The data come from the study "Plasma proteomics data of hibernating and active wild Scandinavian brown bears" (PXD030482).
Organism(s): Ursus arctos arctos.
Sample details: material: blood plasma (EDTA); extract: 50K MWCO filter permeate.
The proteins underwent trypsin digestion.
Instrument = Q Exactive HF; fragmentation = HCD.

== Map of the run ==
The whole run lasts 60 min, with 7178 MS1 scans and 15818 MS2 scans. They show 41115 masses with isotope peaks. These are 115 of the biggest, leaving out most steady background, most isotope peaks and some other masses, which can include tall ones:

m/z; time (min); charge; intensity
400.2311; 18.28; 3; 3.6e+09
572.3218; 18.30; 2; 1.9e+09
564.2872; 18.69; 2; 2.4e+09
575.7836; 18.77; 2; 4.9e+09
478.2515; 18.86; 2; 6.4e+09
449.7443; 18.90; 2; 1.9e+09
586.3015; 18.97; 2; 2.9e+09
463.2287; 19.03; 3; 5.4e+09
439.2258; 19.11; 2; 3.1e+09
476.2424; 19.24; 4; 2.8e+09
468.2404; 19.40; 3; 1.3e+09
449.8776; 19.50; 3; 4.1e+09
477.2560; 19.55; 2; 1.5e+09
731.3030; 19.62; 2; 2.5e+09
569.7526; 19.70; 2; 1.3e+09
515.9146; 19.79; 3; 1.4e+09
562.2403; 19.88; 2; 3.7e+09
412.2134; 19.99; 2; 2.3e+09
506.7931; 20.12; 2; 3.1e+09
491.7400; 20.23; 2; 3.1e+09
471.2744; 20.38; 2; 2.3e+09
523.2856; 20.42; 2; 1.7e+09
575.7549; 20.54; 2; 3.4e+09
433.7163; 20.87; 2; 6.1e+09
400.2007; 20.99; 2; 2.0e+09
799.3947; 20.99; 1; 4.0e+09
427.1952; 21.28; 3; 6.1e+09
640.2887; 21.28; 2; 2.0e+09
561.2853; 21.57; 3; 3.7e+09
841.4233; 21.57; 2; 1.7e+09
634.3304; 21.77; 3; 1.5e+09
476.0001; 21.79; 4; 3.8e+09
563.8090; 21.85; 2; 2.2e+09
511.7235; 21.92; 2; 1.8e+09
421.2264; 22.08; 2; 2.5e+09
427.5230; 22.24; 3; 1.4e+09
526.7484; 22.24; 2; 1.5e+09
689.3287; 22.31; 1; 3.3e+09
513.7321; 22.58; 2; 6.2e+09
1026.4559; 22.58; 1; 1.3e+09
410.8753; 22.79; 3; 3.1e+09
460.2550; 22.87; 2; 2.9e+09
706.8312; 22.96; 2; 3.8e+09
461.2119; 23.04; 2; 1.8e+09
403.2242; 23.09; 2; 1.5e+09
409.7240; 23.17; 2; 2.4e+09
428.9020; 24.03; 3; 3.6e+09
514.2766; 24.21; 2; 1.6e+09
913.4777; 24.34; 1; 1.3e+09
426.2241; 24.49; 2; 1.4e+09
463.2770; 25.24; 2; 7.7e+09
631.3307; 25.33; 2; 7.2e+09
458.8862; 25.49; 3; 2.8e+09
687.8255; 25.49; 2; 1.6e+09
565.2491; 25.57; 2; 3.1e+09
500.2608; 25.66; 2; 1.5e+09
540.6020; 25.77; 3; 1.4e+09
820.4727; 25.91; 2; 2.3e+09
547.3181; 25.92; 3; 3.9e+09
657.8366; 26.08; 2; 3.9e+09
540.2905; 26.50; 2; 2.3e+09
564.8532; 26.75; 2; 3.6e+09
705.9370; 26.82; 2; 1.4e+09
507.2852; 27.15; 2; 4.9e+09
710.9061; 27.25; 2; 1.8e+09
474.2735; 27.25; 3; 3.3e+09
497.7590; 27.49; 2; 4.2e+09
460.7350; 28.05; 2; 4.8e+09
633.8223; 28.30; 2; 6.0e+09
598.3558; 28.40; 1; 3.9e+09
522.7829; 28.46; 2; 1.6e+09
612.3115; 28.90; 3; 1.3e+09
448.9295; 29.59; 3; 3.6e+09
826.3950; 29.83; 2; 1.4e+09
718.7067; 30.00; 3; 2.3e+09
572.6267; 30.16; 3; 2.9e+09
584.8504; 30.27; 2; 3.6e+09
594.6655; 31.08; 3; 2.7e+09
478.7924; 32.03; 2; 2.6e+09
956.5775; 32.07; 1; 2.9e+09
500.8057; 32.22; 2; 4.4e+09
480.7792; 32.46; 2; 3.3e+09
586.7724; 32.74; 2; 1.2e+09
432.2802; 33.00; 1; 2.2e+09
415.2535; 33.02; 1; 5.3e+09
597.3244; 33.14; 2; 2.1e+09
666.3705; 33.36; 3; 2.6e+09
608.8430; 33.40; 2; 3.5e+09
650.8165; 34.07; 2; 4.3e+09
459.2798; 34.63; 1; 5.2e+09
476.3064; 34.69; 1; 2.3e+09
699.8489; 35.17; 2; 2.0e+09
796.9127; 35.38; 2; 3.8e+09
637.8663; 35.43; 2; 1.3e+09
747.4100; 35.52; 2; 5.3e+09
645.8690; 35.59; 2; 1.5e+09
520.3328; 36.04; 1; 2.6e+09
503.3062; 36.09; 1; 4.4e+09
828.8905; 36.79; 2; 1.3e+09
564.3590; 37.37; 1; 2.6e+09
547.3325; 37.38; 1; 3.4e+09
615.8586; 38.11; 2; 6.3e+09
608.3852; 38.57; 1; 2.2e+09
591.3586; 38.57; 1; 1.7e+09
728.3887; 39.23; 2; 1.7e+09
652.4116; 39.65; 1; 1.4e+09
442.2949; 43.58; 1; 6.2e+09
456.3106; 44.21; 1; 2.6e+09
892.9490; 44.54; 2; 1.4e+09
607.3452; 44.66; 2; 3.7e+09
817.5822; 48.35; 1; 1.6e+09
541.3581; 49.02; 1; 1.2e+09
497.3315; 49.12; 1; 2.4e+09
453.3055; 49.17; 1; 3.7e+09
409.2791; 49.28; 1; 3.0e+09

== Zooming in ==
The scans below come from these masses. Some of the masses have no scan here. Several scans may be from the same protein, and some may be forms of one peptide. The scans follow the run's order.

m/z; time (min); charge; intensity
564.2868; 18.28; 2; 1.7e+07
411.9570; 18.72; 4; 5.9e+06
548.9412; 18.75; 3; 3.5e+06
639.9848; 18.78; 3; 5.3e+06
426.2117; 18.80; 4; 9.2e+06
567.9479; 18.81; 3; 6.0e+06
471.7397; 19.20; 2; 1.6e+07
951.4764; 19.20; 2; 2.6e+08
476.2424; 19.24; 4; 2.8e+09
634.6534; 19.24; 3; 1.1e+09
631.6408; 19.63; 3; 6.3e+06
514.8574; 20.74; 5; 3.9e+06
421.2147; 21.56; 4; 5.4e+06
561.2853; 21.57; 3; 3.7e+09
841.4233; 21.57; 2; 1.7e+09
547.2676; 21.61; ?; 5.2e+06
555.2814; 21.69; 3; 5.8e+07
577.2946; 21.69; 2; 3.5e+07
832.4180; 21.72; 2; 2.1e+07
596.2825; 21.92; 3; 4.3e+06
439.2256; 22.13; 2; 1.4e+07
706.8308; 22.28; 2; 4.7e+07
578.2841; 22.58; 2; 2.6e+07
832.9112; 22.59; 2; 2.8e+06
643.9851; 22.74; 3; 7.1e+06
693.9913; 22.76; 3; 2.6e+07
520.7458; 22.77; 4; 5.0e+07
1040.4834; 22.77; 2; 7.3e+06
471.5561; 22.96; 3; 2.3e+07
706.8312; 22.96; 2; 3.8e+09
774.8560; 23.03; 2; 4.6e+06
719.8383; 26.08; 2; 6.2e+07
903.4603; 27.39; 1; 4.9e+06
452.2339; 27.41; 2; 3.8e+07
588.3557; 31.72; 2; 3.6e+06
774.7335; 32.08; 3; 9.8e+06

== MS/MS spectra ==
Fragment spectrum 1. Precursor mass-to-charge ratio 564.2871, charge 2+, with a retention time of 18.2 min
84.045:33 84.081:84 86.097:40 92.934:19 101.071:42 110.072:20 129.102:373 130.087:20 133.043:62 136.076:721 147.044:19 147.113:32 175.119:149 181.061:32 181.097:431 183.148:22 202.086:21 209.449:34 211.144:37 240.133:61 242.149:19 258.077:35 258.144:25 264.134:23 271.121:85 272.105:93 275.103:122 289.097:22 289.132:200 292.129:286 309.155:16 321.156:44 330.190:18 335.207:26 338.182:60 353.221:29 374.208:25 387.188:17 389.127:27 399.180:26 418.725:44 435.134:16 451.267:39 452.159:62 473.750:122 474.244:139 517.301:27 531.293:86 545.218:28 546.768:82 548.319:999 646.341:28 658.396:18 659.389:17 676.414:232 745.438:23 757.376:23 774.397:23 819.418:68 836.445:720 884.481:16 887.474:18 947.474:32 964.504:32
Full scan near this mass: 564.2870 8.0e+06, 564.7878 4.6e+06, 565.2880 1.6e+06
First choice: YQC[+57.0215]KPLYR
Conf.: confident, 99%
Runners-up: nothing close
From: Haptoglobin (A0A452S2W8, Ursus americanus)
Fragment annotation:
84.05	imm. Q-NH3
84.08	imm. K-NH3
86.10	imm. L/I
101.07	imm. Q
133.04	imm. C(cam)
136.08	imm. Y
175.12	y(1)
183.15	PL-CO internal
211.14	PL internal
264.13	a(2)
275.10	b(2)-NH3
289.10	QC[+57.0215] internal
289.13	C[+57.0215]K internal
292.13	b(2)
321.16	y(2)-NH3
338.18	y(2)
374.21	PLY internal
387.19	b(6)-NH3²⁺
418.73	y(6)²⁺
435.13	b(3)-NH3
451.27	y(3)
452.16	b(3)
474.24	y(7)-NH3²⁺
531.29	y(4)-NH3
548.32	y(4)
659.39	y(5)-NH3
676.41	y(5)
819.42	y(6)-NH3
836.45	y(6)
947.47	y(7)-NH3
964.50	y(7)

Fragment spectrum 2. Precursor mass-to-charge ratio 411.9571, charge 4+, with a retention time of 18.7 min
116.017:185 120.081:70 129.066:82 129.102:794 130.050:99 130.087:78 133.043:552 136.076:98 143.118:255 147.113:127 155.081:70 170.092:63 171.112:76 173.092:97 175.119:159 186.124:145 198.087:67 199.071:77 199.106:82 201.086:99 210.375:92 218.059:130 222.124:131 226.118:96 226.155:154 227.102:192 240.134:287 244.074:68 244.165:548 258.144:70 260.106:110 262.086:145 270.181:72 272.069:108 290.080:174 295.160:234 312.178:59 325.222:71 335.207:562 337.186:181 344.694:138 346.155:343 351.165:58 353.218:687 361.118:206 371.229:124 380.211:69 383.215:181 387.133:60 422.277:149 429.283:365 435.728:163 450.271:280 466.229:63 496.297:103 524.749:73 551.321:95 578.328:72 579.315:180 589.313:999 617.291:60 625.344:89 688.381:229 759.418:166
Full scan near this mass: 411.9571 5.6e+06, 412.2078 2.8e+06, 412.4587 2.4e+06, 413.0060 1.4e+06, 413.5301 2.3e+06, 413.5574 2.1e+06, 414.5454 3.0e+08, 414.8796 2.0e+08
First choice: EKLPEC[+57.0215]EAVC[+57.0215]GKPK
Conf.: confident, 99%
Runners-up: nothing close
From: Haptoglobin (A0A452S2W8, Ursus americanus)
Fragment annotation:
129.10	y(1)-H2O
130.09	y(1)-NH3
133.04	imm. C(cam)
143.12	AV-CO internal
147.11	y(1)
171.11	AV internal
173.09	EA-CO internal
186.12	GK internal
199.11	PE-CO internal
201.09	EA internal
218.06	C[+57.0215]G internal
226.16	y(2)-H2O
227.10	PE internal
240.13	b(2)-H2O
244.17	y(2)
258.14	b(2)
260.11	VC[+57.0215] internal
262.09	EC[+57.0215]-CO internal
272.07	EC[+57.0215]-H2O internal
290.08	EC[+57.0215] internal
295.16	y(5)²⁺
344.69	y(6)²⁺
346.16	C[+57.0215]GK internal
353.22	b(3)-H2O
361.12	C[+57.0215]EA internal
371.23	b(3)
380.21	y(7)²⁺
387.13	PEC[+57.0215] internal
429.28	y(4)
435.73	y(8)-H2O²⁺
450.27	b(4)-H2O
524.75	y(9)²⁺
579.32	b(5)-H2O
589.31	y(5)
688.38	y(6)
759.42	y(7)

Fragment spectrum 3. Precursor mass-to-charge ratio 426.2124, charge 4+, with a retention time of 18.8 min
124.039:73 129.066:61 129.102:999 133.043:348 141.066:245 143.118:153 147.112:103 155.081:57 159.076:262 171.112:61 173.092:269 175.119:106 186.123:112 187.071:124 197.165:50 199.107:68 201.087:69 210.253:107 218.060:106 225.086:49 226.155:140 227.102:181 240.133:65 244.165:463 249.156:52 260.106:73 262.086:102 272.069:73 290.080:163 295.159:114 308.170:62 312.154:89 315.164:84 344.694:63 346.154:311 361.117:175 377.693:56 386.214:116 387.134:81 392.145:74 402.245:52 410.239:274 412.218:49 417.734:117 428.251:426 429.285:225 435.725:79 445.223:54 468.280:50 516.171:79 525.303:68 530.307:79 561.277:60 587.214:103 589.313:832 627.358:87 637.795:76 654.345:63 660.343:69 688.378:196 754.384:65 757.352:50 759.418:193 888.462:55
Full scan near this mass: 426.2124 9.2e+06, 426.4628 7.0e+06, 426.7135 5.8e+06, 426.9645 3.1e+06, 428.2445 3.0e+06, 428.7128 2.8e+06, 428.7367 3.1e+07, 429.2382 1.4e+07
Against scan 2, this peptide measures about 57.02 Da heavier. The peaks in common include that scan's y(1), y(2), y(4), y(5), y(5)²⁺, y(6), y(6)²⁺ and y(7). Shifted by that mass: scan 2's b(2) to 315.16 (b(3) here), b(3) to 428.25 (b(4) here).
First choice: GEKLPEC[+57.0215]EAVC[+57.0215]GKPK
Conf.: confident, 99%
Runners-up: nothing close
From: Haptoglobin (A0A452S2W8, Ursus americanus)
Fragment annotation:
129.10	y(1)-H2O
133.04	imm. C(cam)
147.11	y(1)
159.08	a(2)
187.07	b(2)
226.16	y(2)-H2O
244.17	y(2)
295.16	y(5)²⁺
315.16	b(3)
344.69	y(6)²⁺
346.15	C[+57.0215]GK internal
361.12	C[+57.0215]EA internal
387.13	PEC[+57.0215] internal
410.24	b(4)-H2O
428.25	b(4)
429.29	y(4)
435.73	y(8)-H2O²⁺
445.22	VC[+57.0215]GK internal
468.28	EKLP internal
525.30	b(5)
587.21	PEC[+57.0215]EA internal
589.31	y(5)
637.80	y(11)²⁺
654.35	b(6)
688.38	y(6)
759.42	y(7)
888.46	y(8)

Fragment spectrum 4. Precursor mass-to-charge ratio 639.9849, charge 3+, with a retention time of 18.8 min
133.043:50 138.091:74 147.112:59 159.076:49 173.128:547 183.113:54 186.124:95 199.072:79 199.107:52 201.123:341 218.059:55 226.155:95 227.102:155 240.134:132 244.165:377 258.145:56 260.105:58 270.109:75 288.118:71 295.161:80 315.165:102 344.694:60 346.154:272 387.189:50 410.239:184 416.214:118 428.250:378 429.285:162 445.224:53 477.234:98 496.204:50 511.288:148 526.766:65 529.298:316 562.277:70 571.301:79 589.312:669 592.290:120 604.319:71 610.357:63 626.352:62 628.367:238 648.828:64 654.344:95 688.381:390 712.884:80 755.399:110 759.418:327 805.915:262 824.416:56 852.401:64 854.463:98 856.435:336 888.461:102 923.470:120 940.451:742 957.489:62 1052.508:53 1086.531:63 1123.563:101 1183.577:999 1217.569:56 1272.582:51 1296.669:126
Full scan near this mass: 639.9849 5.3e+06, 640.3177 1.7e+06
Relative to scan 3, this peptide measures about 216.11 Da heavier. The two peak together, so the shorter may have broken off the longer in the ion source. Recurring here: that scan's y(2), y(4), y(5), y(5)²⁺, y(6), y(6)²⁺, y(7) and y(8).
First choice: VTGEKLP[+15.9949]EC[+57.0215]EAVC[+57.0215]GKPK
Conf.: likely, 70%
Runners-up: another sequence or form, unlikely, 30%
From: Haptoglobin (A0A452S2W8, Ursus americanus), if the peptide is right
Fragment annotation:
133.04	imm. C(cam)
147.11	y(1)
173.13	a(2)
183.11	b(2)-H2O
201.12	b(2)
226.16	y(2)-H2O
240.13	b(3)-H2O
244.17	y(2)
258.15	b(3)
270.11	TGE-H2O internal
288.12	TGE internal
295.16	y(5)²⁺
315.17	GEK internal
344.69	y(6)²⁺
346.15	C[+57.0215]GK internal
387.19	b(4)
416.21	TGEK internal
428.25	GEKL internal
429.29	y(4)
445.22	VC[+57.0215]GK internal
589.31	y(5)
610.36	b(6)-H2O
628.37	b(6)
688.38	y(6)
759.42	y(7)
888.46	y(8)
1272.58	y(11)-H2O

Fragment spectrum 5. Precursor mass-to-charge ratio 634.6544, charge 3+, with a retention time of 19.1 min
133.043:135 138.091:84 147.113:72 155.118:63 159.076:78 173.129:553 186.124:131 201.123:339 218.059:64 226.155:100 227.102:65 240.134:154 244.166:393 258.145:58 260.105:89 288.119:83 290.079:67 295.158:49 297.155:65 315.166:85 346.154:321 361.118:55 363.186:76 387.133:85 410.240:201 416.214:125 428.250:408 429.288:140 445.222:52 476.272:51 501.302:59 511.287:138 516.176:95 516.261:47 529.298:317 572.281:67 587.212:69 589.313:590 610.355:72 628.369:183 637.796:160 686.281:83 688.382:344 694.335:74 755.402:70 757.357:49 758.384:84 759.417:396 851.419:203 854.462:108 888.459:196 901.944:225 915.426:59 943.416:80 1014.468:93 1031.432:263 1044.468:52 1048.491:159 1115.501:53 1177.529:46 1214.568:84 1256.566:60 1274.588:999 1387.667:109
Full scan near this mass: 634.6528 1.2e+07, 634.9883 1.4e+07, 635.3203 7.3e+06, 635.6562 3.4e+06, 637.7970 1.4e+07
Compared with scan 3, the neutral mass is about 200.12 Da heavier. Shared peaks include that scan's y(1), y(2), y(5), y(5)²⁺, y(6), y(7), y(8) and y(11)²⁺. Shifted by that mass: scan 3's b(4) to 628.37 (b(6) here), b(6) to 854.46 (b(8) here).
First choice: VTGEKLPEC[+57.0215]EAVC[+57.0215]GKPK
Conf.: confident, 99%
Runners-up: nothing close
From: Haptoglobin (A0A452S2W8, Ursus americanus)
Fragment annotation:
133.04	imm. C(cam)
147.11	y(1)
159.08	TG internal
173.13	a(2)
186.12	GK internal
201.12	b(2)
218.06	C[+57.0215]G internal
226.16	y(2)-H2O
227.10	PE internal
240.13	b(3)-H2O
244.17	y(2)
258.15	b(3)
260.11	VC[+57.0215] internal
288.12	TGE internal
290.08	EC[+57.0215] internal
295.16	y(5)²⁺
297.16	GEK-H2O internal
315.17	GEK internal
346.15	C[+57.0215]GK internal
361.12	C[+57.0215]EA internal
387.13	PEC[+57.0215] internal
416.21	TGEK internal
428.25	GEKL internal
445.22	VC[+57.0215]GK internal
516.18	PEC[+57.0215]E internal
587.21	PEC[+57.0215]EA internal
589.31	y(5)
610.36	b(6)-H2O
628.37	b(6)
637.80	y(11)²⁺
686.28	PEC[+57.0215]EAV internal
688.38	y(6)
694.34	y(12)²⁺
758.38	y(13)²⁺
759.42	y(7)
851.42	y(15)²⁺
854.46	b(8)
888.46	y(8)
901.94	y(16)²⁺
1048.49	y(9)
1177.53	y(10)
1214.57	b(11)
1256.57	y(11)-H2O
1274.59	y(11)
1387.67	y(12)

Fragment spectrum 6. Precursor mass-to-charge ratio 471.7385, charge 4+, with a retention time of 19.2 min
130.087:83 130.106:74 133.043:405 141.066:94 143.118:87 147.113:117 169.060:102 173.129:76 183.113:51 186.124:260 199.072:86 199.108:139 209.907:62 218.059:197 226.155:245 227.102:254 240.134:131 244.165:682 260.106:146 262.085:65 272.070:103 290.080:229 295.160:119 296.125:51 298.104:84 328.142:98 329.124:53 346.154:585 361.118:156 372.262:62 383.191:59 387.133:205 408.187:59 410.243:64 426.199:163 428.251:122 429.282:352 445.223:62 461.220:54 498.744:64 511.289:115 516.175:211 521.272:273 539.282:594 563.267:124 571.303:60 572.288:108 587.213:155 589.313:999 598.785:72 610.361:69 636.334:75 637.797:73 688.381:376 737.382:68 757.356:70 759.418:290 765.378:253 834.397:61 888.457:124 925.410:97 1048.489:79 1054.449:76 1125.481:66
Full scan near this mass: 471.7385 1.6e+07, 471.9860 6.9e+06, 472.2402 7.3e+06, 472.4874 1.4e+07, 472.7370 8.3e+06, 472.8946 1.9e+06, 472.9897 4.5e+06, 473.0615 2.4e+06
Against scan 5, the neutral mass is about 18.02 Da lighter. Shared peaks include that scan's y(2), y(5), y(5)²⁺, y(6), y(7), y(8), y(9) and y(11)²⁺. Moved by the same mass: scan 5's b(2) to 183.11, b(3) to 240.13, b(6) to 610.36.
First choice: VT[-18.0106]GEKLPEC[+57.0215]EAVC[+57.0215]GKPK
Conf.: likely, 65%
Runners-up: VTGE[-18.0106]KLPEC[+57.0215]EAVC[+57.0215]GKPK, unlikely, 20%; another sequence or form, unlikely, 15%
From: Haptoglobin (A0A452S2W8, Ursus americanus)
Fragment annotation (first sequence):
130.09	y(1)-NH3
133.04	imm. C(cam)
147.11	y(1)
183.11	b(2)
226.16	y(2)-H2O
240.13	b(3)
244.17	y(2)
295.16	y(5)²⁺
346.15	C[+57.0215]GK internal
361.12	C[+57.0215]EA internal
372.26	y(3)
387.13	PEC[+57.0215] internal
428.25	GEKL internal
429.28	y(4)
445.22	VC[+57.0215]GK internal
498.74	b(9)²⁺
516.18	PEC[+57.0215]E internal
563.27	b(10)²⁺
572.29	y(5)-NH3
587.21	PEC[+57.0215]EA internal
589.31	y(5)
598.79	b(11)²⁺
610.36	b(6)
637.80	y(11)²⁺
688.38	y(6)
759.42	y(7)
888.46	y(8)
1048.49	y(9)

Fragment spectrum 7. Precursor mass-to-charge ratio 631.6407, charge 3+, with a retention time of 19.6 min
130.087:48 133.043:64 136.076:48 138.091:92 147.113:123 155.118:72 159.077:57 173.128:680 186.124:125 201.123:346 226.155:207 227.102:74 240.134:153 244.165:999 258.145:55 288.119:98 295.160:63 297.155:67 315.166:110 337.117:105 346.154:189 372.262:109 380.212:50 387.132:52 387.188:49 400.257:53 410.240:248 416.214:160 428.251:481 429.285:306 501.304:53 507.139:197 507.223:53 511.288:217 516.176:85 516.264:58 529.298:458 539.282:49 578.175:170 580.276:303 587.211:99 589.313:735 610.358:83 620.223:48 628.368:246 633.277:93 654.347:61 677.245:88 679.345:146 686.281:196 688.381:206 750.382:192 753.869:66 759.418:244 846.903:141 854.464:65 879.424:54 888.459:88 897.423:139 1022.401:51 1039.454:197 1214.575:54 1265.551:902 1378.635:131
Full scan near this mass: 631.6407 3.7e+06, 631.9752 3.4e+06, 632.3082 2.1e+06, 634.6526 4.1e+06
Against scan 5, this peptide measures about 9.04 Da lighter. Recurring here: scan 5's b(8), y(1), y(2), y(5), y(5)²⁺, y(6), y(7) and y(8). Moved by the same mass, divided by the ion's charge: that scan's y(9) to 1039.45, y(11) to 1265.55, y(11)²⁺ to 633.28, y(12) to 1378.64, y(13)²⁺ to 753.87.
First choice: VTGEKLPEC[+47.9847]EAVC[+57.0215]GKPK
Conf.: probable, 90%
Runners-up: nothing close
From: Haptoglobin (A0A452S2W8, Ursus americanus)
Fragment annotation:
130.09	y(1)-NH3
133.04	imm. C(cam)
147.11	y(1)
159.08	TG internal
173.13	a(2)
186.12	GK internal
201.12	b(2)
226.16	y(2)-H2O
227.10	PE internal
240.13	b(3)-H2O
244.17	y(2)
258.15	b(3)
288.12	TGE internal
295.16	y(5)²⁺
297.16	GEK-H2O internal
315.17	GEK internal
346.15	C[+57.0215]GK internal
372.26	y(3)
380.21	y(7)²⁺
387.19	b(4)
416.21	TGEK internal
428.25	GEKL internal
429.29	y(4)
507.14	PEC[+47.9847]E internal
578.18	PEC[+47.9847]EA internal
589.31	y(5)
610.36	b(6)-H2O
628.37	b(6)
633.28	y(11)²⁺
677.25	PEC[+47.9847]EAV internal
688.38	y(6)
753.87	y(13)²⁺
759.42	y(7)
846.90	y(15)²⁺
854.46	b(8)
888.46	y(8)
897.42	y(16)²⁺
1039.45	y(9)
1265.55	y(11)
1378.64	y(12)

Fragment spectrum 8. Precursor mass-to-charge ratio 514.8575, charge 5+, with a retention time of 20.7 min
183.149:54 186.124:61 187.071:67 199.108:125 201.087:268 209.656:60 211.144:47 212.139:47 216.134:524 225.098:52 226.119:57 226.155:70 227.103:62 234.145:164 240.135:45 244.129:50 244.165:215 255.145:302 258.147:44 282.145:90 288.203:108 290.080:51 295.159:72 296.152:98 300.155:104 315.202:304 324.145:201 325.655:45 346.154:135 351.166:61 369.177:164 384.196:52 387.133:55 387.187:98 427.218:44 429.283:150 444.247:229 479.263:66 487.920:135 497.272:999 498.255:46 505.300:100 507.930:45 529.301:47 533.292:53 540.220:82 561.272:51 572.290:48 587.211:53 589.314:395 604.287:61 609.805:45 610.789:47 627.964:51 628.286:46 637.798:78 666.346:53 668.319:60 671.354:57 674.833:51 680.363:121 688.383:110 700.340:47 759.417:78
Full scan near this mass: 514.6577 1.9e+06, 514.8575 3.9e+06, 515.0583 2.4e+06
First choice: HWTN[+0.9840]KVTGEKLPEC[+57.0215]EAVC[+57.0215]GKPK as its M+1 isotope
Conf.: probable, 90%
Runners-up: nothing close
From: Haptoglobin (A0A452S2W8, Ursus americanus)
Fragment annotation:
226.16	y(2)-H2O
240.14	VTG-H2O internal
244.17	y(2)
258.15	VTG internal
282.15	EAV-H2O internal
295.16	y(5)²⁺
296.15	a(2)
300.16	EAV internal
324.15	b(2)
325.66	b(5)-H2O²⁺
346.15	C[+57.0215]GK internal
384.20	b(6)²⁺
387.13	PEC[+57.0215] internal
387.19	VTGE internal
429.28	y(4)
444.25	TN[+0.9840]KV internal
507.93	b(13)³⁺
540.22	b(4)
561.27	b(14)³⁺
572.29	y(5)-NH3
587.21	PEC[+57.0215]EA internal
589.31	y(5)
604.29	b(15)³⁺
627.96	b(16)³⁺
637.80	y(11)²⁺
668.32	b(5)
671.35	y(6)-NH3
688.38	y(6)
759.42	y(7)

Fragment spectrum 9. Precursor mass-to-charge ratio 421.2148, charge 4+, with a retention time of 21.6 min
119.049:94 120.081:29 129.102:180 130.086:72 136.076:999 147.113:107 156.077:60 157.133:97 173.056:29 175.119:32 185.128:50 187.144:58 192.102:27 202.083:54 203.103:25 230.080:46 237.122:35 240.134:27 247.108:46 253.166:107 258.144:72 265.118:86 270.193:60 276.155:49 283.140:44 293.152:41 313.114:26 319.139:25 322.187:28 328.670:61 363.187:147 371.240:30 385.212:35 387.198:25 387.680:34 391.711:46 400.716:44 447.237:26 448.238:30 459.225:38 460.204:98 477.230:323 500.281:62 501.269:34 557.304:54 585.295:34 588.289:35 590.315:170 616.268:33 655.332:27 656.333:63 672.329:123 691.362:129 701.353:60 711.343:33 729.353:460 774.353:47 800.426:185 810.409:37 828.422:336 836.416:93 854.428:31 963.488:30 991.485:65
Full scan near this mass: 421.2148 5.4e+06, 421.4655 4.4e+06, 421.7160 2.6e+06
First choice: LRTEGDGVYTLNSEK
Conf.: confident, 99%
Runners-up: nothing close
From: Haptoglobin (A0A452S2W8, Ursus americanus)
Fragment annotation:
129.10	y(1)-H2O
130.09	y(1)-NH3
136.08	imm. Y
147.11	y(1)
173.06	GD internal
202.08	NS internal
230.08	GDG internal
237.12	YT-CO internal
247.11	YT-H2O internal
253.17	b(2)-NH3
258.14	y(2)-H2O
265.12	YT internal
270.19	b(2)
276.16	y(2)
363.19	y(3)
371.24	b(3)
387.20	RTE internal
459.23	y(4)-H2O
460.20	y(4)-NH3
477.23	y(4)
500.28	b(4)
557.30	b(5)
590.32	y(5)
672.33	b(6)
691.36	y(6)
701.35	a(7)
711.34	b(7)-H2O
729.35	b(7)
800.43	a(8)
810.41	b(8)-H2O
828.42	b(8)
836.42	y(7)-H2O
854.43	y(7)
963.49	a(9)
991.49	b(9)

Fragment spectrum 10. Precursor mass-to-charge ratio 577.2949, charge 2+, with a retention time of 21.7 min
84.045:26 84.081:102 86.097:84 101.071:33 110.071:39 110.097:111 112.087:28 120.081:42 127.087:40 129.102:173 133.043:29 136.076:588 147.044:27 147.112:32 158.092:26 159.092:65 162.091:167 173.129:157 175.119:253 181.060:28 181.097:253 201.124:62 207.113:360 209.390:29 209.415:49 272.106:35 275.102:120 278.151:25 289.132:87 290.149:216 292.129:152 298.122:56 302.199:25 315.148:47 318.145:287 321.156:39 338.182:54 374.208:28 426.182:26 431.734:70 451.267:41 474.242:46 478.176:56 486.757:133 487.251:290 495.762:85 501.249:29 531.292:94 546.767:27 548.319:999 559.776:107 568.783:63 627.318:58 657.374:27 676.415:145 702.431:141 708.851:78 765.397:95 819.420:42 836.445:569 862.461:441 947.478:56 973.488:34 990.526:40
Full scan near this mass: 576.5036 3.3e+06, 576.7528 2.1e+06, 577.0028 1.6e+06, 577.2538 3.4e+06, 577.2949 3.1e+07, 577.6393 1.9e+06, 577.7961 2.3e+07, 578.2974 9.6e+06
First choice: no reliable match

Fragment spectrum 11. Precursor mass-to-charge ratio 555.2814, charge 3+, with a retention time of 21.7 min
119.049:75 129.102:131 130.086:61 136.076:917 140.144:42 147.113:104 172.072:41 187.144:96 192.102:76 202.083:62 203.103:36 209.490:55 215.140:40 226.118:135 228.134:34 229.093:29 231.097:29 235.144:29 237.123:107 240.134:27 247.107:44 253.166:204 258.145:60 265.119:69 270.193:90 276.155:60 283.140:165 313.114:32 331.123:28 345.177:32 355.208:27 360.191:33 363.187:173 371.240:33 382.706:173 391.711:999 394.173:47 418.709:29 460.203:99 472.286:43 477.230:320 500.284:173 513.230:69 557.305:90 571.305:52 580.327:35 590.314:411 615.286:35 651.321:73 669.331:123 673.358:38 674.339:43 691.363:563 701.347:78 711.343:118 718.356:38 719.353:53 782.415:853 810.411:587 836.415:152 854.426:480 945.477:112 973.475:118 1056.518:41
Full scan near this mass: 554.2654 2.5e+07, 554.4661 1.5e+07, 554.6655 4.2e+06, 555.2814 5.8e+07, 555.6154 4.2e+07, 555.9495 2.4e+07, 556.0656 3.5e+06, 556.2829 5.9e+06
Compared with scan 9, this peptide measures about 18.01 Da lighter. The peaks in common include that scan's b(5), y(1), y(2), y(3), y(4), y(5), y(6) and y(7). Shifted by that mass: that scan's b(7) to 711.34, b(8) to 810.41, b(9) to 973.48.
First choice: LRTEGD[-18.0106]GVYTLNSEK
Conf.: probable, 85%
Runners-up: another sequence or form, unlikely, 15%
From: Haptoglobin (A0A452S2W8, Ursus americanus)
Fragment annotation:
129.10	y(1)-H2O
130.09	y(1)-NH3
136.08	imm. Y
147.11	y(1)
187.14	TL-CO internal
202.08	NS internal
203.10	TE-CO internal
215.14	TL internal
228.13	LN internal
231.10	TE internal
237.12	YT-CO internal
247.11	YT-H2O internal
253.17	b(2)-NH3
258.15	y(2)-H2O
265.12	YT internal
270.19	b(2)
276.16	y(2)
313.11	NSE-H2O internal
331.12	NSE internal
345.18	y(3)-H2O
363.19	y(3)
371.24	b(3)
418.71	y(7)-H2O²⁺
460.20	y(4)-NH3
472.29	a(4)
477.23	y(4)
500.28	b(4)
557.31	b(5)
590.31	y(5)
673.36	y(6)-H2O
674.34	y(6)-NH3
691.36	y(6)
711.34	b(7)
782.42	a(8)
810.41	b(8)
836.42	y(7)-H2O
854.43	y(7)
945.48	a(9)
973.48	b(9)
1056.52	b(10)-H2O

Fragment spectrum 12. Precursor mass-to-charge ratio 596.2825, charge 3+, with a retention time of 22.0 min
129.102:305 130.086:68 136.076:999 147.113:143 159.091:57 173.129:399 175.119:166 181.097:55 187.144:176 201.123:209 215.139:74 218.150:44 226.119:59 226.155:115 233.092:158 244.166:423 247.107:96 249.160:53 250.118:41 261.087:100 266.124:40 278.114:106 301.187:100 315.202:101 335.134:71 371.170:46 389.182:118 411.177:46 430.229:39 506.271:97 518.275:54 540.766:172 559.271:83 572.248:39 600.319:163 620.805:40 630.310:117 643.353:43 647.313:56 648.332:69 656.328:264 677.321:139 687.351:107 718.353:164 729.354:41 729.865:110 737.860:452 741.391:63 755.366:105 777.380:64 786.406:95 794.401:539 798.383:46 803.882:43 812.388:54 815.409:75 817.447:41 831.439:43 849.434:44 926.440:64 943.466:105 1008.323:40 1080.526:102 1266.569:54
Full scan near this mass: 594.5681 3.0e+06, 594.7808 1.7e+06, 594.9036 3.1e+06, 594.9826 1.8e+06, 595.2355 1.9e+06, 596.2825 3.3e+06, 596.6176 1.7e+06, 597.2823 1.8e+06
First choice: YNGVSWHQQSPGMAPK
Conf.: likely, 75%
Runners-up: another sequence or form, unlikely, 25%
Fragment annotation:
129.10	y(1)-H2O
130.09	y(1)-NH3
136.08	imm. Y
147.11	y(1)
159.09	imm. W
226.16	y(2)-H2O
244.17	y(2)
250.12	a(2)
261.09	b(2)-NH3
266.12	HQ internal
278.11	b(2)
315.20	y(3)
335.13	b(3)
411.18	SWH internal
540.77	y(10)²⁺
600.32	y(6)
677.32	y(12)²⁺
687.35	y(7)
755.37	y(14)²⁺
798.38	y(8)-NH3
803.88	y(15)-NH3²⁺
812.39	y(15)²⁺
815.41	y(8)
926.44	y(9)-NH3
943.47	y(9)
1080.53	y(10)
1266.57	b(11)-H2O

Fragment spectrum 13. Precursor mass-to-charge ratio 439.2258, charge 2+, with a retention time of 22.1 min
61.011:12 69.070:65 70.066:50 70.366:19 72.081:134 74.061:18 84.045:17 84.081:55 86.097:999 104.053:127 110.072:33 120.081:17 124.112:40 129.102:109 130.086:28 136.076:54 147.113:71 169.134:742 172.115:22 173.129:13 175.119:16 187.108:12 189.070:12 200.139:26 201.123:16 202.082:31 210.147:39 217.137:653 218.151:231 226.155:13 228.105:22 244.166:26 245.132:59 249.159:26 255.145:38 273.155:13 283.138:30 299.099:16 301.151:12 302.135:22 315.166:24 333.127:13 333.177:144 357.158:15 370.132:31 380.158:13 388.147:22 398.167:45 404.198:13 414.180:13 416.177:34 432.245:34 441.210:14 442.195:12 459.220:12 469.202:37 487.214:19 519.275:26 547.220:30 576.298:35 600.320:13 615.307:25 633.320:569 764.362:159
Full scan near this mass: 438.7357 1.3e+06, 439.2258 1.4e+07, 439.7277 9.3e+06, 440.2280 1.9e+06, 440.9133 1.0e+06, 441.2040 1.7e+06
First choice: IMGGSVDAK
Conf.: confident, 99%
Runners-up: nothing close
From: Haptoglobin (A0A452S2W8, Ursus americanus)
Fragment annotation:
72.08	imm. V
84.08	imm. K-NH3
86.10	imm. L/I
104.05	imm. M
129.10	y(1)-H2O
130.09	y(1)-NH3
147.11	y(1)
187.11	SV internal
189.07	MG internal
200.14	y(2)-H2O
201.12	y(2)-NH3
202.08	GGS internal
217.14	a(2)
218.15	y(2)
245.13	b(2)
301.15	GGSV internal
302.14	SVD internal
315.17	y(3)-H2O
333.18	y(3)
432.25	y(4)
519.28	y(5)
576.30	y(6)
615.31	y(7)-H2O
633.32	y(7)
764.36	y(8)

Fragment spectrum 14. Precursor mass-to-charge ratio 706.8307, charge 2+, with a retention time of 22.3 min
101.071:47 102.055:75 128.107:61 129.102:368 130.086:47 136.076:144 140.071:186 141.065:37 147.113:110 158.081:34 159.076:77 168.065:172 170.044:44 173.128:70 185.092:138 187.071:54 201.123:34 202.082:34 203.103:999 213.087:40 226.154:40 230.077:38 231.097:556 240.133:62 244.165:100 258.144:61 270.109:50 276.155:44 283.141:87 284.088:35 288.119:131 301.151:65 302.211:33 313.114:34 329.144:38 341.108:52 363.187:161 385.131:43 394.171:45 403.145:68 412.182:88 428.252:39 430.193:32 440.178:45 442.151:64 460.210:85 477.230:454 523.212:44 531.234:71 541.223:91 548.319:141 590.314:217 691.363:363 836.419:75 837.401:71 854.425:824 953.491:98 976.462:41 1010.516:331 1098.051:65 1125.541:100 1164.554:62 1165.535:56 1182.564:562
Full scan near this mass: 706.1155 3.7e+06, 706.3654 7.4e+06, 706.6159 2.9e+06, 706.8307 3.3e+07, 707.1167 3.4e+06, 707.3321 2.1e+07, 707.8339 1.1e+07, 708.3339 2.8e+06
Compared with scan 9, the neutral mass is about 269.18 Da lighter. Shared peaks include that scan's y(1), y(2), y(3), y(4), y(5), y(6) and y(7). Shifted by that mass: scan 9's b(4) to 231.10 (b(2) here), b(5) to 288.12 (b(3) here), b(6) to 403.15 (b(4) here).
First choice: TEGDGVYTLNSEK
Conf.: confident, 99%
Runners-up: nothing close
From: Haptoglobin (A0A452S2W8, Ursus americanus)
Fragment annotation:
102.06	imm. E
129.10	y(1)-H2O
130.09	y(1)-NH3
136.08	imm. Y
147.11	y(1)
159.08	EG-CO internal
187.07	EG internal
202.08	NS internal
203.10	a(2)
213.09	b(2)-H2O
230.08	GDG internal
231.10	b(2)
258.14	y(2)-H2O
270.11	b(3)-H2O
276.16	y(2)
288.12	b(3)
329.14	GDGV internal
363.19	y(3)
385.13	b(4)-H2O
403.15	b(4)
477.23	y(4)
541.22	b(6)-H2O
590.31	y(5)
691.36	y(6)
836.42	y(7)-H2O
837.40	y(7)-NH3
854.43	y(7)
953.49	y(8)
1010.52	y(9)
1125.54	y(10)
1164.55	y(11)-H2O
1165.54	y(11)-NH3
1182.56	y(11)

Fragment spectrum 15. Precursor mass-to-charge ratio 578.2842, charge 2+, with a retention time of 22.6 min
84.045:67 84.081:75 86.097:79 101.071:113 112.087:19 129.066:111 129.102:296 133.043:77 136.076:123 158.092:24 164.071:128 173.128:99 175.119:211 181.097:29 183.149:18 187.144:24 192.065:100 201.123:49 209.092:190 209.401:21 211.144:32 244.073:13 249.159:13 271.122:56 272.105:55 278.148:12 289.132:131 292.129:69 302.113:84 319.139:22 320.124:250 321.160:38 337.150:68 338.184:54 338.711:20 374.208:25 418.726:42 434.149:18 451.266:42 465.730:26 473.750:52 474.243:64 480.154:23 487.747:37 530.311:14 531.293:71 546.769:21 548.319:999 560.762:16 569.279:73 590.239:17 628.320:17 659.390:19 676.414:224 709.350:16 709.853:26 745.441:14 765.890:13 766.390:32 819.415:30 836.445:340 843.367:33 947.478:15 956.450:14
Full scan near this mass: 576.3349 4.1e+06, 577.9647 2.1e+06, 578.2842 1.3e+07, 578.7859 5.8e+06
Relative to scan 1, this peptide measures about 27.99 Da heavier. Shared peaks include that scan's y(1), y(2), y(3), y(4), y(5), y(6) and y(6)²⁺. Moved by the same mass: that scan's b(2) to 320.12, b(3) to 480.15.
First choice: [+27.9949]-YQC[+57.0215]KPLYR
Conf.: probable, 90%
Runners-up: nothing close
From: Haptoglobin (A0A452S2W8, Ursus americanus)
Fragment annotation:
84.05	imm. Q-NH3
84.08	imm. K-NH3
86.10	imm. L/I
101.07	imm. Q
112.09	imm. R-NH3
133.04	imm. C(cam)
136.08	imm. Y
158.09	y(1)-NH3
164.07	a(1)
175.12	y(1)
183.15	PL-CO internal
192.07	b(1)
211.14	PL internal
289.13	C[+57.0215]K internal
292.13	a(2)
302.11	b(2)-H2O
320.12	b(2)
338.18	y(2)
338.71	y(5)²⁺
374.21	PLY internal
418.73	y(6)²⁺
451.27	y(3)
474.24	y(7)-NH3²⁺
480.15	b(3)
530.31	y(4)-H2O
531.29	y(4)-NH3
548.32	y(4)
569.28	parent-H2O²⁺
590.24	b(4)-H2O
659.39	y(5)-NH3
676.41	y(5)
819.42	y(6)-NH3
836.45	y(6)
947.48	y(7)-NH3

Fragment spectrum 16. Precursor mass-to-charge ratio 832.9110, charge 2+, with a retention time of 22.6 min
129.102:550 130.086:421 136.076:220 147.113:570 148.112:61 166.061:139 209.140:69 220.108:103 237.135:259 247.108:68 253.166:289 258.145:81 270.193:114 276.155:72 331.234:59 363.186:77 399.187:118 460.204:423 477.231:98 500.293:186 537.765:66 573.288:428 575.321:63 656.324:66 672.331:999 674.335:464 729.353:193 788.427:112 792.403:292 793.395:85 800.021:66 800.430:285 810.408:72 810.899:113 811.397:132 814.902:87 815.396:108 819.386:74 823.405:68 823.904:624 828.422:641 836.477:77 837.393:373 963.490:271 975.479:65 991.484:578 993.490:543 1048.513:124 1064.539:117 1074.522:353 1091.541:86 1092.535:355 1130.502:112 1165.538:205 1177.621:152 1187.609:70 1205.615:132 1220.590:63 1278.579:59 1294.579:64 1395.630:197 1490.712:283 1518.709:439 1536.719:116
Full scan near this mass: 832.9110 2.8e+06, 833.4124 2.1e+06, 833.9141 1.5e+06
Relative to scan 9, the neutral mass is about 17.02 Da lighter. Recurring here: scan 9's b(2), b(6), b(7), b(8), b(9), y(1), y(2) and y(3). Shifted by that mass: scan 9's y(4) to 460.20, y(5) to 573.29, y(6) to 674.34, y(7) to 837.39.
First choice: LRTEGDGVYTLN[-17.0265]SEK
Conf.: likely, 75%
Runners-up: another sequence or form, unlikely, 25%
From: Haptoglobin (A0A452S2W8, Ursus americanus), if the peptide is right
Fragment annotation:
129.10	y(1)-H2O
130.09	y(1)-NH3
136.08	imm. Y
147.11	y(1)
253.17	b(2)-NH3
258.15	y(2)-H2O
270.19	b(2)
276.16	y(2)
363.19	y(3)
399.19	TLN[-17.0265]S internal
460.20	y(4)
537.77	b(10)-H2O²⁺
573.29	y(5)
656.32	y(6)-H2O
672.33	b(6)
674.34	y(6)
729.35	b(7)
800.43	a(8)
810.41	b(8)-H2O
811.40	b(8)-NH3
819.39	y(7)-H2O
823.90	parent-H2O²⁺
828.42	b(8)
837.39	y(7)
963.49	a(9)
975.48	y(9)-H2O
991.48	b(9)
993.49	y(9)
1064.54	a(10)
1074.52	b(10)-H2O
1092.54	b(10)
1165.54	y(11)
1177.62	a(11)
1187.61	b(11)-H2O
1205.62	b(11)
1294.58	y(12)
1395.63	y(13)
1490.71	a(14)
1518.71	b(14)

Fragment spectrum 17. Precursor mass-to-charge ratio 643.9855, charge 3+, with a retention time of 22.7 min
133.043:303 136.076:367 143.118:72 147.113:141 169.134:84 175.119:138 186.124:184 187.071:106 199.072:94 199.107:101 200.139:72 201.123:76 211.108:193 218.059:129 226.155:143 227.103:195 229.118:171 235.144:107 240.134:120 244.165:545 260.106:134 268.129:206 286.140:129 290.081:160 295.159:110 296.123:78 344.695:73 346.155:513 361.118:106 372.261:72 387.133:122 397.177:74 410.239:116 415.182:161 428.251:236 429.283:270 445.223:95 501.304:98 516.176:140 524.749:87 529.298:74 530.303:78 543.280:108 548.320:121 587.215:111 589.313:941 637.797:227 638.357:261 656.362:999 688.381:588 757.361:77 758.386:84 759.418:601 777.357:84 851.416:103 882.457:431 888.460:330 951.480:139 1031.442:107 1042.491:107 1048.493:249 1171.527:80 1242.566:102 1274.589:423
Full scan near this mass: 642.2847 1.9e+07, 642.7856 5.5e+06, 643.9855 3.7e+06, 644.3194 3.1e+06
Relative to scan 5, the neutral mass is about 27.99 Da heavier. Shared peaks include scan 5's y(6), y(7), y(8), y(9), y(11), y(11)²⁺, y(13)²⁺ and y(15)²⁺. Moved by the same mass: that scan's b(2) to 229.12, b(3) to 286.14, b(6) to 656.36, b(8) to 882.46, b(11) to 1242.57.
First choice: [+27.9949]-VTGEKLPEC[+57.0215]EAVC[+57.0215]GKPK
Conf.: probable, 85%
Runners-up: VT[+27.9949]GEKLPEC[+57.0215]EAVC[+57.0215]GKPK, unlikely, 5%
From: Haptoglobin (A0A452S2W8, Ursus americanus)
Fragment annotation (first sequence):
133.04	imm. C(cam)
147.11	y(1)
186.12	GK internal
187.07	GE internal
199.11	PE-CO internal
201.12	a(2)
211.11	b(2)-H2O
218.06	C[+57.0215]G internal
226.16	y(2)-H2O
227.10	PE internal
229.12	b(2)
244.17	y(2)
260.11	VC[+57.0215] internal
268.13	b(3)-H2O
286.14	b(3)
290.08	EC[+57.0215] internal
295.16	y(5)²⁺
344.70	y(6)²⁺
346.16	C[+57.0215]GK internal
361.12	C[+57.0215]EA internal
372.26	y(3)
387.13	PEC[+57.0215] internal
415.18	b(4)
428.25	GEKL internal
429.28	y(4)
445.22	VC[+57.0215]GK internal
516.18	PEC[+57.0215]E internal
524.75	y(9)²⁺
543.28	b(5)
587.22	PEC[+57.0215]EA internal
589.31	y(5)
637.80	y(11)²⁺
638.36	b(6)-H2O
656.36	b(6)
688.38	y(6)
758.39	y(13)²⁺
759.42	y(7)
851.42	y(15)²⁺
882.46	b(8)
888.46	y(8)
1042.49	b(9)
1048.49	y(9)
1171.53	b(10)
1242.57	b(11)
1274.59	y(11)

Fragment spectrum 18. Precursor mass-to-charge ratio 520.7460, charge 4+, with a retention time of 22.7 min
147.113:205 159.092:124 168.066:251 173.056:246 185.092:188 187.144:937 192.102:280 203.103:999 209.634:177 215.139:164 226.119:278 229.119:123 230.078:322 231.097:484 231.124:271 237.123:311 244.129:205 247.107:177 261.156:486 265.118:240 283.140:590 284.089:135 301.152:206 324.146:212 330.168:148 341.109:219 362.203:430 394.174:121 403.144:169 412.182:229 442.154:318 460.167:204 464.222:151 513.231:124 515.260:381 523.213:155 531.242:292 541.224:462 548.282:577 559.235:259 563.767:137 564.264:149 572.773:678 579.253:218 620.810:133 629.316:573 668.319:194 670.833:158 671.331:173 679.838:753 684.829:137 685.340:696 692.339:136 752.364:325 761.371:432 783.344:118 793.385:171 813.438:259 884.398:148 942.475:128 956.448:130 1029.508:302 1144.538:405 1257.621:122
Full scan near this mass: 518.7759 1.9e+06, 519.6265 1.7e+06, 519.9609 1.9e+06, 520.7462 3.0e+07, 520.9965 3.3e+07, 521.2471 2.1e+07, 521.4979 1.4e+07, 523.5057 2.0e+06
Compared with scan 14, this peptide measures about 667.31 Da heavier. Shared peaks include scan 14's b(2), b(4) and y(1). Moved by the same mass: that scan's y(4) to 1144.54 (y(9) here), y(5) to 1257.62 (y(10) here).
First choice: TEGDGVYTLN[+0.9840]SEKHWTNK
Conf.: confident, 99%
Runners-up: nothing close
From: Haptoglobin (A0A452S2W8, Ursus americanus)
Fragment annotation:
147.11	y(1)
159.09	imm. W
173.06	GD internal
187.14	TL-CO internal
203.10	a(2)
215.14	TL internal
229.12	y(5)³⁺
230.08	GDG internal
231.10	b(2)
237.12	YT-CO internal
244.13	y(2)-NH3
247.11	YT-H2O internal
261.16	y(2)
265.12	YT internal
324.15	HW internal
330.17	TLN[+0.9840] internal
362.20	y(3)
403.14	b(4)
442.15	b(5)-H2O
460.17	b(5)
515.26	y(8)²⁺
531.24	a(6)
541.22	b(6)-H2O
548.28	y(4)
559.24	b(6)
563.77	y(9)-H2O²⁺
564.26	y(9)-NH3²⁺
572.77	y(9)²⁺
629.32	y(10)²⁺
668.32	y(5)-NH3
670.83	y(11)-H2O²⁺
671.33	y(11)-NH3²⁺
679.84	y(11)²⁺
685.34	y(5)
752.36	y(12)-H2O²⁺
761.37	y(12)²⁺
813.44	y(6)
942.48	y(7)
1029.51	y(8)
1144.54	y(9)
1257.62	y(10)

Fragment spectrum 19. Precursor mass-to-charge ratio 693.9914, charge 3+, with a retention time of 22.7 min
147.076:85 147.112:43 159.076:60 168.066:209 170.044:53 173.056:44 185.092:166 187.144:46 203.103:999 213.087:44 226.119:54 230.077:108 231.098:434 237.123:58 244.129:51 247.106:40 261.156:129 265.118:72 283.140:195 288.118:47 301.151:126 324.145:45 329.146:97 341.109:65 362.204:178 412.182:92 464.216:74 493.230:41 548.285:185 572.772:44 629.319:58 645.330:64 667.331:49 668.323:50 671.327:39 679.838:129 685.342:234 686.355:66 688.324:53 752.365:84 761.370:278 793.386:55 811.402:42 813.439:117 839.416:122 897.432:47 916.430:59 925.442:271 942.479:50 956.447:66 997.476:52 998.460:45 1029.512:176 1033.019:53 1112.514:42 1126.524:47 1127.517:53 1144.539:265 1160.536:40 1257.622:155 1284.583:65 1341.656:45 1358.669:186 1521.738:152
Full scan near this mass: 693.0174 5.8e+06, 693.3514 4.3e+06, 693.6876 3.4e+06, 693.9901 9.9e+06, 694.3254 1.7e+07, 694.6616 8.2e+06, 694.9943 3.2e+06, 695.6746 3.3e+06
Same neutral mass as scan 18, at another charge and at about the same time. Recurring here: scan 18's y(7), y(8), y(9), y(9)²⁺, y(10), y(10)²⁺, y(11)²⁺ and y(12)²⁺.
First choice: TEGDGVYTLN[+0.9840]SEKHWTNK
Conf.: confident, 99%
Runners-up: nothing close
From: Haptoglobin (A0A452S2W8, Ursus americanus)
Fragment annotation:
147.11	y(1)
173.06	GD internal
203.10	a(2)
213.09	b(2)-H2O
230.08	GDG internal
231.10	b(2)
237.12	YT-CO internal
244.13	y(2)-NH3
247.11	YT-H2O internal
261.16	y(2)
265.12	YT internal
288.12	b(3)
324.15	HW internal
329.15	GDGV internal
362.20	y(3)
493.23	YTLN[+0.9840] internal
548.29	y(4)
572.77	y(9)²⁺
629.32	y(10)²⁺
667.33	y(5)-H2O
671.33	y(11)-NH3²⁺
679.84	y(11)²⁺
685.34	y(5)
688.32	parent-NH3³⁺
752.37	y(12)-H2O²⁺
761.37	y(12)²⁺
813.44	y(6)
839.42	y(14)²⁺
916.43	y(16)-H2O²⁺
925.44	y(16)²⁺
942.48	y(7)
1029.51	y(8)
1126.52	y(9)-H2O
1127.52	y(9)-NH3
1144.54	y(9)
1257.62	y(10)
1341.66	y(11)-NH3
1358.67	y(11)
1521.74	y(12)

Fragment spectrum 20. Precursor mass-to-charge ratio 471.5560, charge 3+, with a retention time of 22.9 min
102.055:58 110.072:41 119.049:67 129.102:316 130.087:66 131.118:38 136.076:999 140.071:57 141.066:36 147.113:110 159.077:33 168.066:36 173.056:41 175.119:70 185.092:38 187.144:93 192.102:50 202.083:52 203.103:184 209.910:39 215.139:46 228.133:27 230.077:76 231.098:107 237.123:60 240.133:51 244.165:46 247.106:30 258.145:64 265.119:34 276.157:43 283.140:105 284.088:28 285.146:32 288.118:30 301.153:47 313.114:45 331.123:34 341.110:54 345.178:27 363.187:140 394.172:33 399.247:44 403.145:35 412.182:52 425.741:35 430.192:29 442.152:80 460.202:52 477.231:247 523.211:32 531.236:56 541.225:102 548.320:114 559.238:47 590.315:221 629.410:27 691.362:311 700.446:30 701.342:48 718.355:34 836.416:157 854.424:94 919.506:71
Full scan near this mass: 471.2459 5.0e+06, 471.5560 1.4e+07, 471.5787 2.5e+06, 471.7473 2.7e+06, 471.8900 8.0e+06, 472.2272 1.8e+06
Same neutral mass as scan 14, in a different charge state. Shared peaks include that scan's b(4), y(1), y(2), y(3), y(4), y(5), y(6) and y(7).
First choice: TEGDGVYTLNSEK
Conf.: confident, 99%
Runners-up: nothing close
From: Haptoglobin (A0A452S2W8, Ursus americanus)
Fragment annotation:
102.06	imm. E
129.10	y(1)-H2O
130.09	y(1)-NH3
136.08	imm. Y
147.11	y(1)
173.06	GD internal
187.14	TL-CO internal
202.08	NS internal
203.10	a(2)
215.14	TL internal
228.13	LN internal
230.08	GDG internal
231.10	b(2)
237.12	YT-CO internal
247.11	YT-H2O internal
258.15	y(2)-H2O
265.12	YT internal
276.16	y(2)
288.12	b(3)
313.11	NSE-H2O internal
331.12	NSE internal
345.18	y(3)-H2O
363.19	y(3)
403.15	b(4)
442.15	b(5)-H2O
460.20	y(4)-NH3
477.23	y(4)
541.23	b(6)-H2O
559.24	b(6)
590.32	y(5)
691.36	y(6)
836.42	y(7)-H2O
854.42	y(7)

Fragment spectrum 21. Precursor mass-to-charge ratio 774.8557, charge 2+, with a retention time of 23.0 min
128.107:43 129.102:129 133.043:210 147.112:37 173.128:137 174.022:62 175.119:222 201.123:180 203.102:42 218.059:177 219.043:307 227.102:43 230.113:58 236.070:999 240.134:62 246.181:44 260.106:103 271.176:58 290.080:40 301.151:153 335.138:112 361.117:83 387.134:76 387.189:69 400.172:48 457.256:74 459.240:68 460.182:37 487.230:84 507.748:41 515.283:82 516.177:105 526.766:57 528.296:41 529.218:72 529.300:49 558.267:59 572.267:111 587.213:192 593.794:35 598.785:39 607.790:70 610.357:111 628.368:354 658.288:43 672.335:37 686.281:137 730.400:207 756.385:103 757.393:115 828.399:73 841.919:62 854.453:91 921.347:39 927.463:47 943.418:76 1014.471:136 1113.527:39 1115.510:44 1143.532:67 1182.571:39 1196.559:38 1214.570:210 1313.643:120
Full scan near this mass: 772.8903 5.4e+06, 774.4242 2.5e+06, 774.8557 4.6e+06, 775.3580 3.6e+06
Relative to scan 5, this peptide measures about 353.24 Da lighter. The peaks in common include that scan's b(2), b(6), b(8) and b(11). Moved by the same mass: that scan's y(5) to 236.07 (y(2) here), y(6) to 335.14 (y(3) here), y(11) to 921.35 (y(8) here).
First choice: VTGEKLPEC[+57.0215]EAVC[+57.0215]G
Conf.: confident, 99%
Runners-up: nothing close
From: Haptoglobin (A0A452S2W8, Ursus americanus)
Fragment annotation:
133.04	imm. C(cam)
173.13	a(2)
201.12	b(2)
218.06	y(2)-H2O
227.10	PE internal
236.07	y(2)
240.13	b(3)-H2O
260.11	VC[+57.0215] internal
290.08	EC[+57.0215] internal
335.14	y(3)
361.12	C[+57.0215]EA internal
387.13	PEC[+57.0215] internal
387.19	b(4)
460.18	C[+57.0215]EAV internal
507.75	b(9)²⁺
515.28	b(5)
516.18	PEC[+57.0215]E internal
572.27	b(10)²⁺
587.21	PEC[+57.0215]EA internal
598.79	b(11)-H2O²⁺
607.79	b(11)²⁺
610.36	b(6)-H2O
628.37	b(6)
686.28	PEC[+57.0215]EAV internal
854.45	b(8)
921.35	y(8)
1143.53	b(10)
1196.56	b(11)-H2O
1214.57	b(11)
1313.64	b(12)

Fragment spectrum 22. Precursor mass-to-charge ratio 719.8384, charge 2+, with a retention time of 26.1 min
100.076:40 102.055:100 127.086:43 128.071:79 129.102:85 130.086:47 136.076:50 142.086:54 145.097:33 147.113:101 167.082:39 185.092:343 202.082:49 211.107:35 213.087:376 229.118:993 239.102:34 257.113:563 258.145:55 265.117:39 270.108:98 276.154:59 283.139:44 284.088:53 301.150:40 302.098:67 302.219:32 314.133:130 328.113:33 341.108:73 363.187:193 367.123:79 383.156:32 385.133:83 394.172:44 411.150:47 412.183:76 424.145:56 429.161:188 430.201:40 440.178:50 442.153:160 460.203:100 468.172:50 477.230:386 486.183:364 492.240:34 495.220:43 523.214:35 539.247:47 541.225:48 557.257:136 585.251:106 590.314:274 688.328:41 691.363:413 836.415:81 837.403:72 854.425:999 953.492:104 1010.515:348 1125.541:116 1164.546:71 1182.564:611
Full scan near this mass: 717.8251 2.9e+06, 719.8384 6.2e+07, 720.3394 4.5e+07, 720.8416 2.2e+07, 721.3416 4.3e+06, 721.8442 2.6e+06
Compared with scan 14, this peptide measures about 26.02 Da heavier. Shared peaks include scan 14's y(4), y(5), y(6), y(7), y(8), y(9), y(10) and y(11). Moved by the same mass: scan 14's b(2) to 257.11, b(3) to 314.13, b(4) to 429.16.
First choice: [+26.0157]-TEGDGVYTLNSEK
Conf.: likely, 80%
Runners-up: another sequence or form, unlikely, 20%
From: Haptoglobin (A0A452S2W8, Ursus americanus), if the peptide is right
Fragment annotation:
100.08	a(1)
102.06	imm. E
128.07	b(1)
129.10	y(1)-H2O
130.09	y(1)-NH3
136.08	imm. Y
147.11	y(1)
202.08	NS internal
229.12	a(2)
239.10	b(2)-H2O
257.11	b(2)
258.15	y(2)-H2O
265.12	YT internal
276.15	y(2)
284.09	EGD-H2O internal
302.10	EGD internal
314.13	b(3)
363.19	y(3)
411.15	b(4)-H2O
429.16	b(4)
460.20	y(4)-NH3
468.17	b(5)-H2O
477.23	y(4)
486.18	b(5)
557.26	a(6)
585.25	b(6)
590.31	y(5)
691.36	y(6)
836.42	y(7)-H2O
837.40	y(7)-NH3
854.43	y(7)
953.49	y(8)
1010.52	y(9)
1125.54	y(10)
1164.55	y(11)-H2O
1182.56	y(11)

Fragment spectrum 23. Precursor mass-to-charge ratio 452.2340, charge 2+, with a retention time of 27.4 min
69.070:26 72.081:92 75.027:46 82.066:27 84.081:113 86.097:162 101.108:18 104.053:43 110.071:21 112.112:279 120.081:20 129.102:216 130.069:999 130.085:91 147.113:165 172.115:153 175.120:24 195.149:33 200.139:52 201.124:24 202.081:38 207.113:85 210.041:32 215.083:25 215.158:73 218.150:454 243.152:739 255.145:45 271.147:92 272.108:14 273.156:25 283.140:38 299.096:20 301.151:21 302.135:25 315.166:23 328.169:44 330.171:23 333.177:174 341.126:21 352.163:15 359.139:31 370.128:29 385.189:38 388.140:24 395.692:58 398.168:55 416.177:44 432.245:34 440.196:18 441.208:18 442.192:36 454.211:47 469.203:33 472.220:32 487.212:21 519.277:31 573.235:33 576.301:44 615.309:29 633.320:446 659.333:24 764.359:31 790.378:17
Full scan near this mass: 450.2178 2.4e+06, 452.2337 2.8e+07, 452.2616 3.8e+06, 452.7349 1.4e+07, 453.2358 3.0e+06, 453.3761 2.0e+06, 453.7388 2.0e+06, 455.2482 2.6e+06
Against scan 13, the neutral mass is about 26.02 Da heavier. Recurring here: that scan's y(1), y(2), y(3), y(4), y(5), y(6), y(7) and y(8). Shifted by that mass: scan 13's b(2) to 271.15.
First choice: [+26.0157]-IMGGSVDAK
Conf.: probable, 85%
Runners-up: another sequence or form, unlikely, 15%
From: Haptoglobin (A0A452S2W8, Ursus americanus)
Fragment annotation:
72.08	imm. V
84.08	imm. K-NH3
86.10	imm. L/I
101.11	imm. K
104.05	imm. M
112.11	a(1)
129.10	y(1)-H2O
130.09	y(1)-NH3
147.11	y(1)
200.14	y(2)-H2O
201.12	y(2)-NH3
202.08	GGS internal
218.15	y(2)
243.15	a(2)
271.15	b(2)
301.15	GGSV internal
302.14	SVD internal
315.17	y(3)-H2O
328.17	b(3)
333.18	y(3)
385.19	b(4)
432.25	y(4)
454.21	b(5)-H2O
472.22	b(5)
519.28	y(5)
576.30	y(6)
615.31	y(7)-H2O
633.32	y(7)
764.36	y(8)

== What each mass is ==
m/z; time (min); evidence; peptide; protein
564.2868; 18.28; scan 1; YQC[+57.0215]KPLYR; Haptoglobin (A0A452S2W8)
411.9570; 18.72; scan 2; EKLPEC[+57.0215]EAVC[+57.0215]GKPK; Haptoglobin (A0A452S2W8)
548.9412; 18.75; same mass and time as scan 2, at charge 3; EKLPEC[+57.0215]EAVC[+57.0215]GKPK; Haptoglobin (A0A452S2W8)
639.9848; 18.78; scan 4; VTGEKLP[+15.9949]EC[+57.0215]EAVC[+57.0215]GKPK (uncertain); Haptoglobin (A0A452S2W8), if the peptide is right
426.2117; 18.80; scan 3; GEKLPEC[+57.0215]EAVC[+57.0215]GKPK; Haptoglobin (A0A452S2W8)
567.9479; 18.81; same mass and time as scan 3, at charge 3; GEKLPEC[+57.0215]EAVC[+57.0215]GKPK; Haptoglobin (A0A452S2W8)
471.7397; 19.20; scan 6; VT[-18.0106]GEKLPEC[+57.0215]EAVC[+57.0215]GKPK (site uncertain); Haptoglobin (A0A452S2W8)
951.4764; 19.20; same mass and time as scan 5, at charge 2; VTGEKLPEC[+57.0215]EAVC[+57.0215]GKPK; Haptoglobin (A0A452S2W8)
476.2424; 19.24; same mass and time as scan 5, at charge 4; VTGEKLPEC[+57.0215]EAVC[+57.0215]GKPK; Haptoglobin (A0A452S2W8)
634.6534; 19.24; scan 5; VTGEKLPEC[+57.0215]EAVC[+57.0215]GKPK; Haptoglobin (A0A452S2W8)
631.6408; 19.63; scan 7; VTGEKLPEC[+47.9847]EAVC[+57.0215]GKPK; Haptoglobin (A0A452S2W8)
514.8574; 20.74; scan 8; HWTN[+0.9840]KVTGEKLPEC[+57.0215]EAVC[+57.0215]GKPK as its M+1 isotope; Haptoglobin (A0A452S2W8)
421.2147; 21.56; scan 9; LRTEGDGVYTLNSEK; Haptoglobin (A0A452S2W8)
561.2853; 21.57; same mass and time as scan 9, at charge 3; LRTEGDGVYTLNSEK; Haptoglobin (A0A452S2W8)
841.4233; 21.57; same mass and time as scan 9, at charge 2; LRTEGDGVYTLNSEK; Haptoglobin (A0A452S2W8)
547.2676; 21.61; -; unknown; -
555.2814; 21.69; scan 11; LRTEGD[-18.0106]GVYTLNSEK; Haptoglobin (A0A452S2W8)
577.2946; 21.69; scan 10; unknown; -
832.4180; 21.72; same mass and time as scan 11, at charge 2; LRTEGD[-18.0106]GVYTLNSEK; Haptoglobin (A0A452S2W8)
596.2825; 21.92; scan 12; YNGVSWHQQSPGMAPK (uncertain); -
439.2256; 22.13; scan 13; IMGGSVDAK; Haptoglobin (A0A452S2W8)
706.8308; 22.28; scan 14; TEGDGVYTLNSEK; Haptoglobin (A0A452S2W8)
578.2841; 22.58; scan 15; [+27.9949]-YQC[+57.0215]KPLYR; Haptoglobin (A0A452S2W8)
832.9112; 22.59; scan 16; LRTEGDGVYTLN[-17.0265]SEK (uncertain); Haptoglobin (A0A452S2W8), if the peptide is right
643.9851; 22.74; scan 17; [+27.9949]-VTGEKLPEC[+57.0215]EAVC[+57.0215]GKPK (site uncertain); Haptoglobin (A0A452S2W8)
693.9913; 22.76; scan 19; TEGDGVYTLN[+0.9840]SEKHWTNK; Haptoglobin (A0A452S2W8)
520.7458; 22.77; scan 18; TEGDGVYTLN[+0.9840]SEKHWTNK; Haptoglobin (A0A452S2W8)
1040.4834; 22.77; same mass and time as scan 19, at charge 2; TEGDGVYTLN[+0.9840]SEKHWTNK; Haptoglobin (A0A452S2W8)
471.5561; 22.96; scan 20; TEGDGVYTLNSEK; Haptoglobin (A0A452S2W8)
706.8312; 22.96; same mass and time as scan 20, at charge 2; TEGDGVYTLNSEK; Haptoglobin (A0A452S2W8)
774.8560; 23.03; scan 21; VTGEKLPEC[+57.0215]EAVC[+57.0215]G; Haptoglobin (A0A452S2W8)
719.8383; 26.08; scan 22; [+26.0157]-TEGDGVYTLNSEK (uncertain); Haptoglobin (A0A452S2W8), if the peptide is right
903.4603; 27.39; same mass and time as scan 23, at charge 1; [+26.0157]-IMGGSVDAK; Haptoglobin (A0A452S2W8)
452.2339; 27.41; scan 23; [+26.0157]-IMGGSVDAK; Haptoglobin (A0A452S2W8)
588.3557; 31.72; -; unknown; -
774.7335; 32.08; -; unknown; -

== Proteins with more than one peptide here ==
- Scans 1, 2, 3, 5, 6, 7, 8, 9, 11, 13, 14, 15, 17, 18, 19, 20, 21 and 23: 10 peptides of Haptoglobin (A0A452S2W8, Ursus americanus). These scans cover residues 49-93 and 102-110 of its 346 residues. Scans 4, 16 and 22 may belong here too.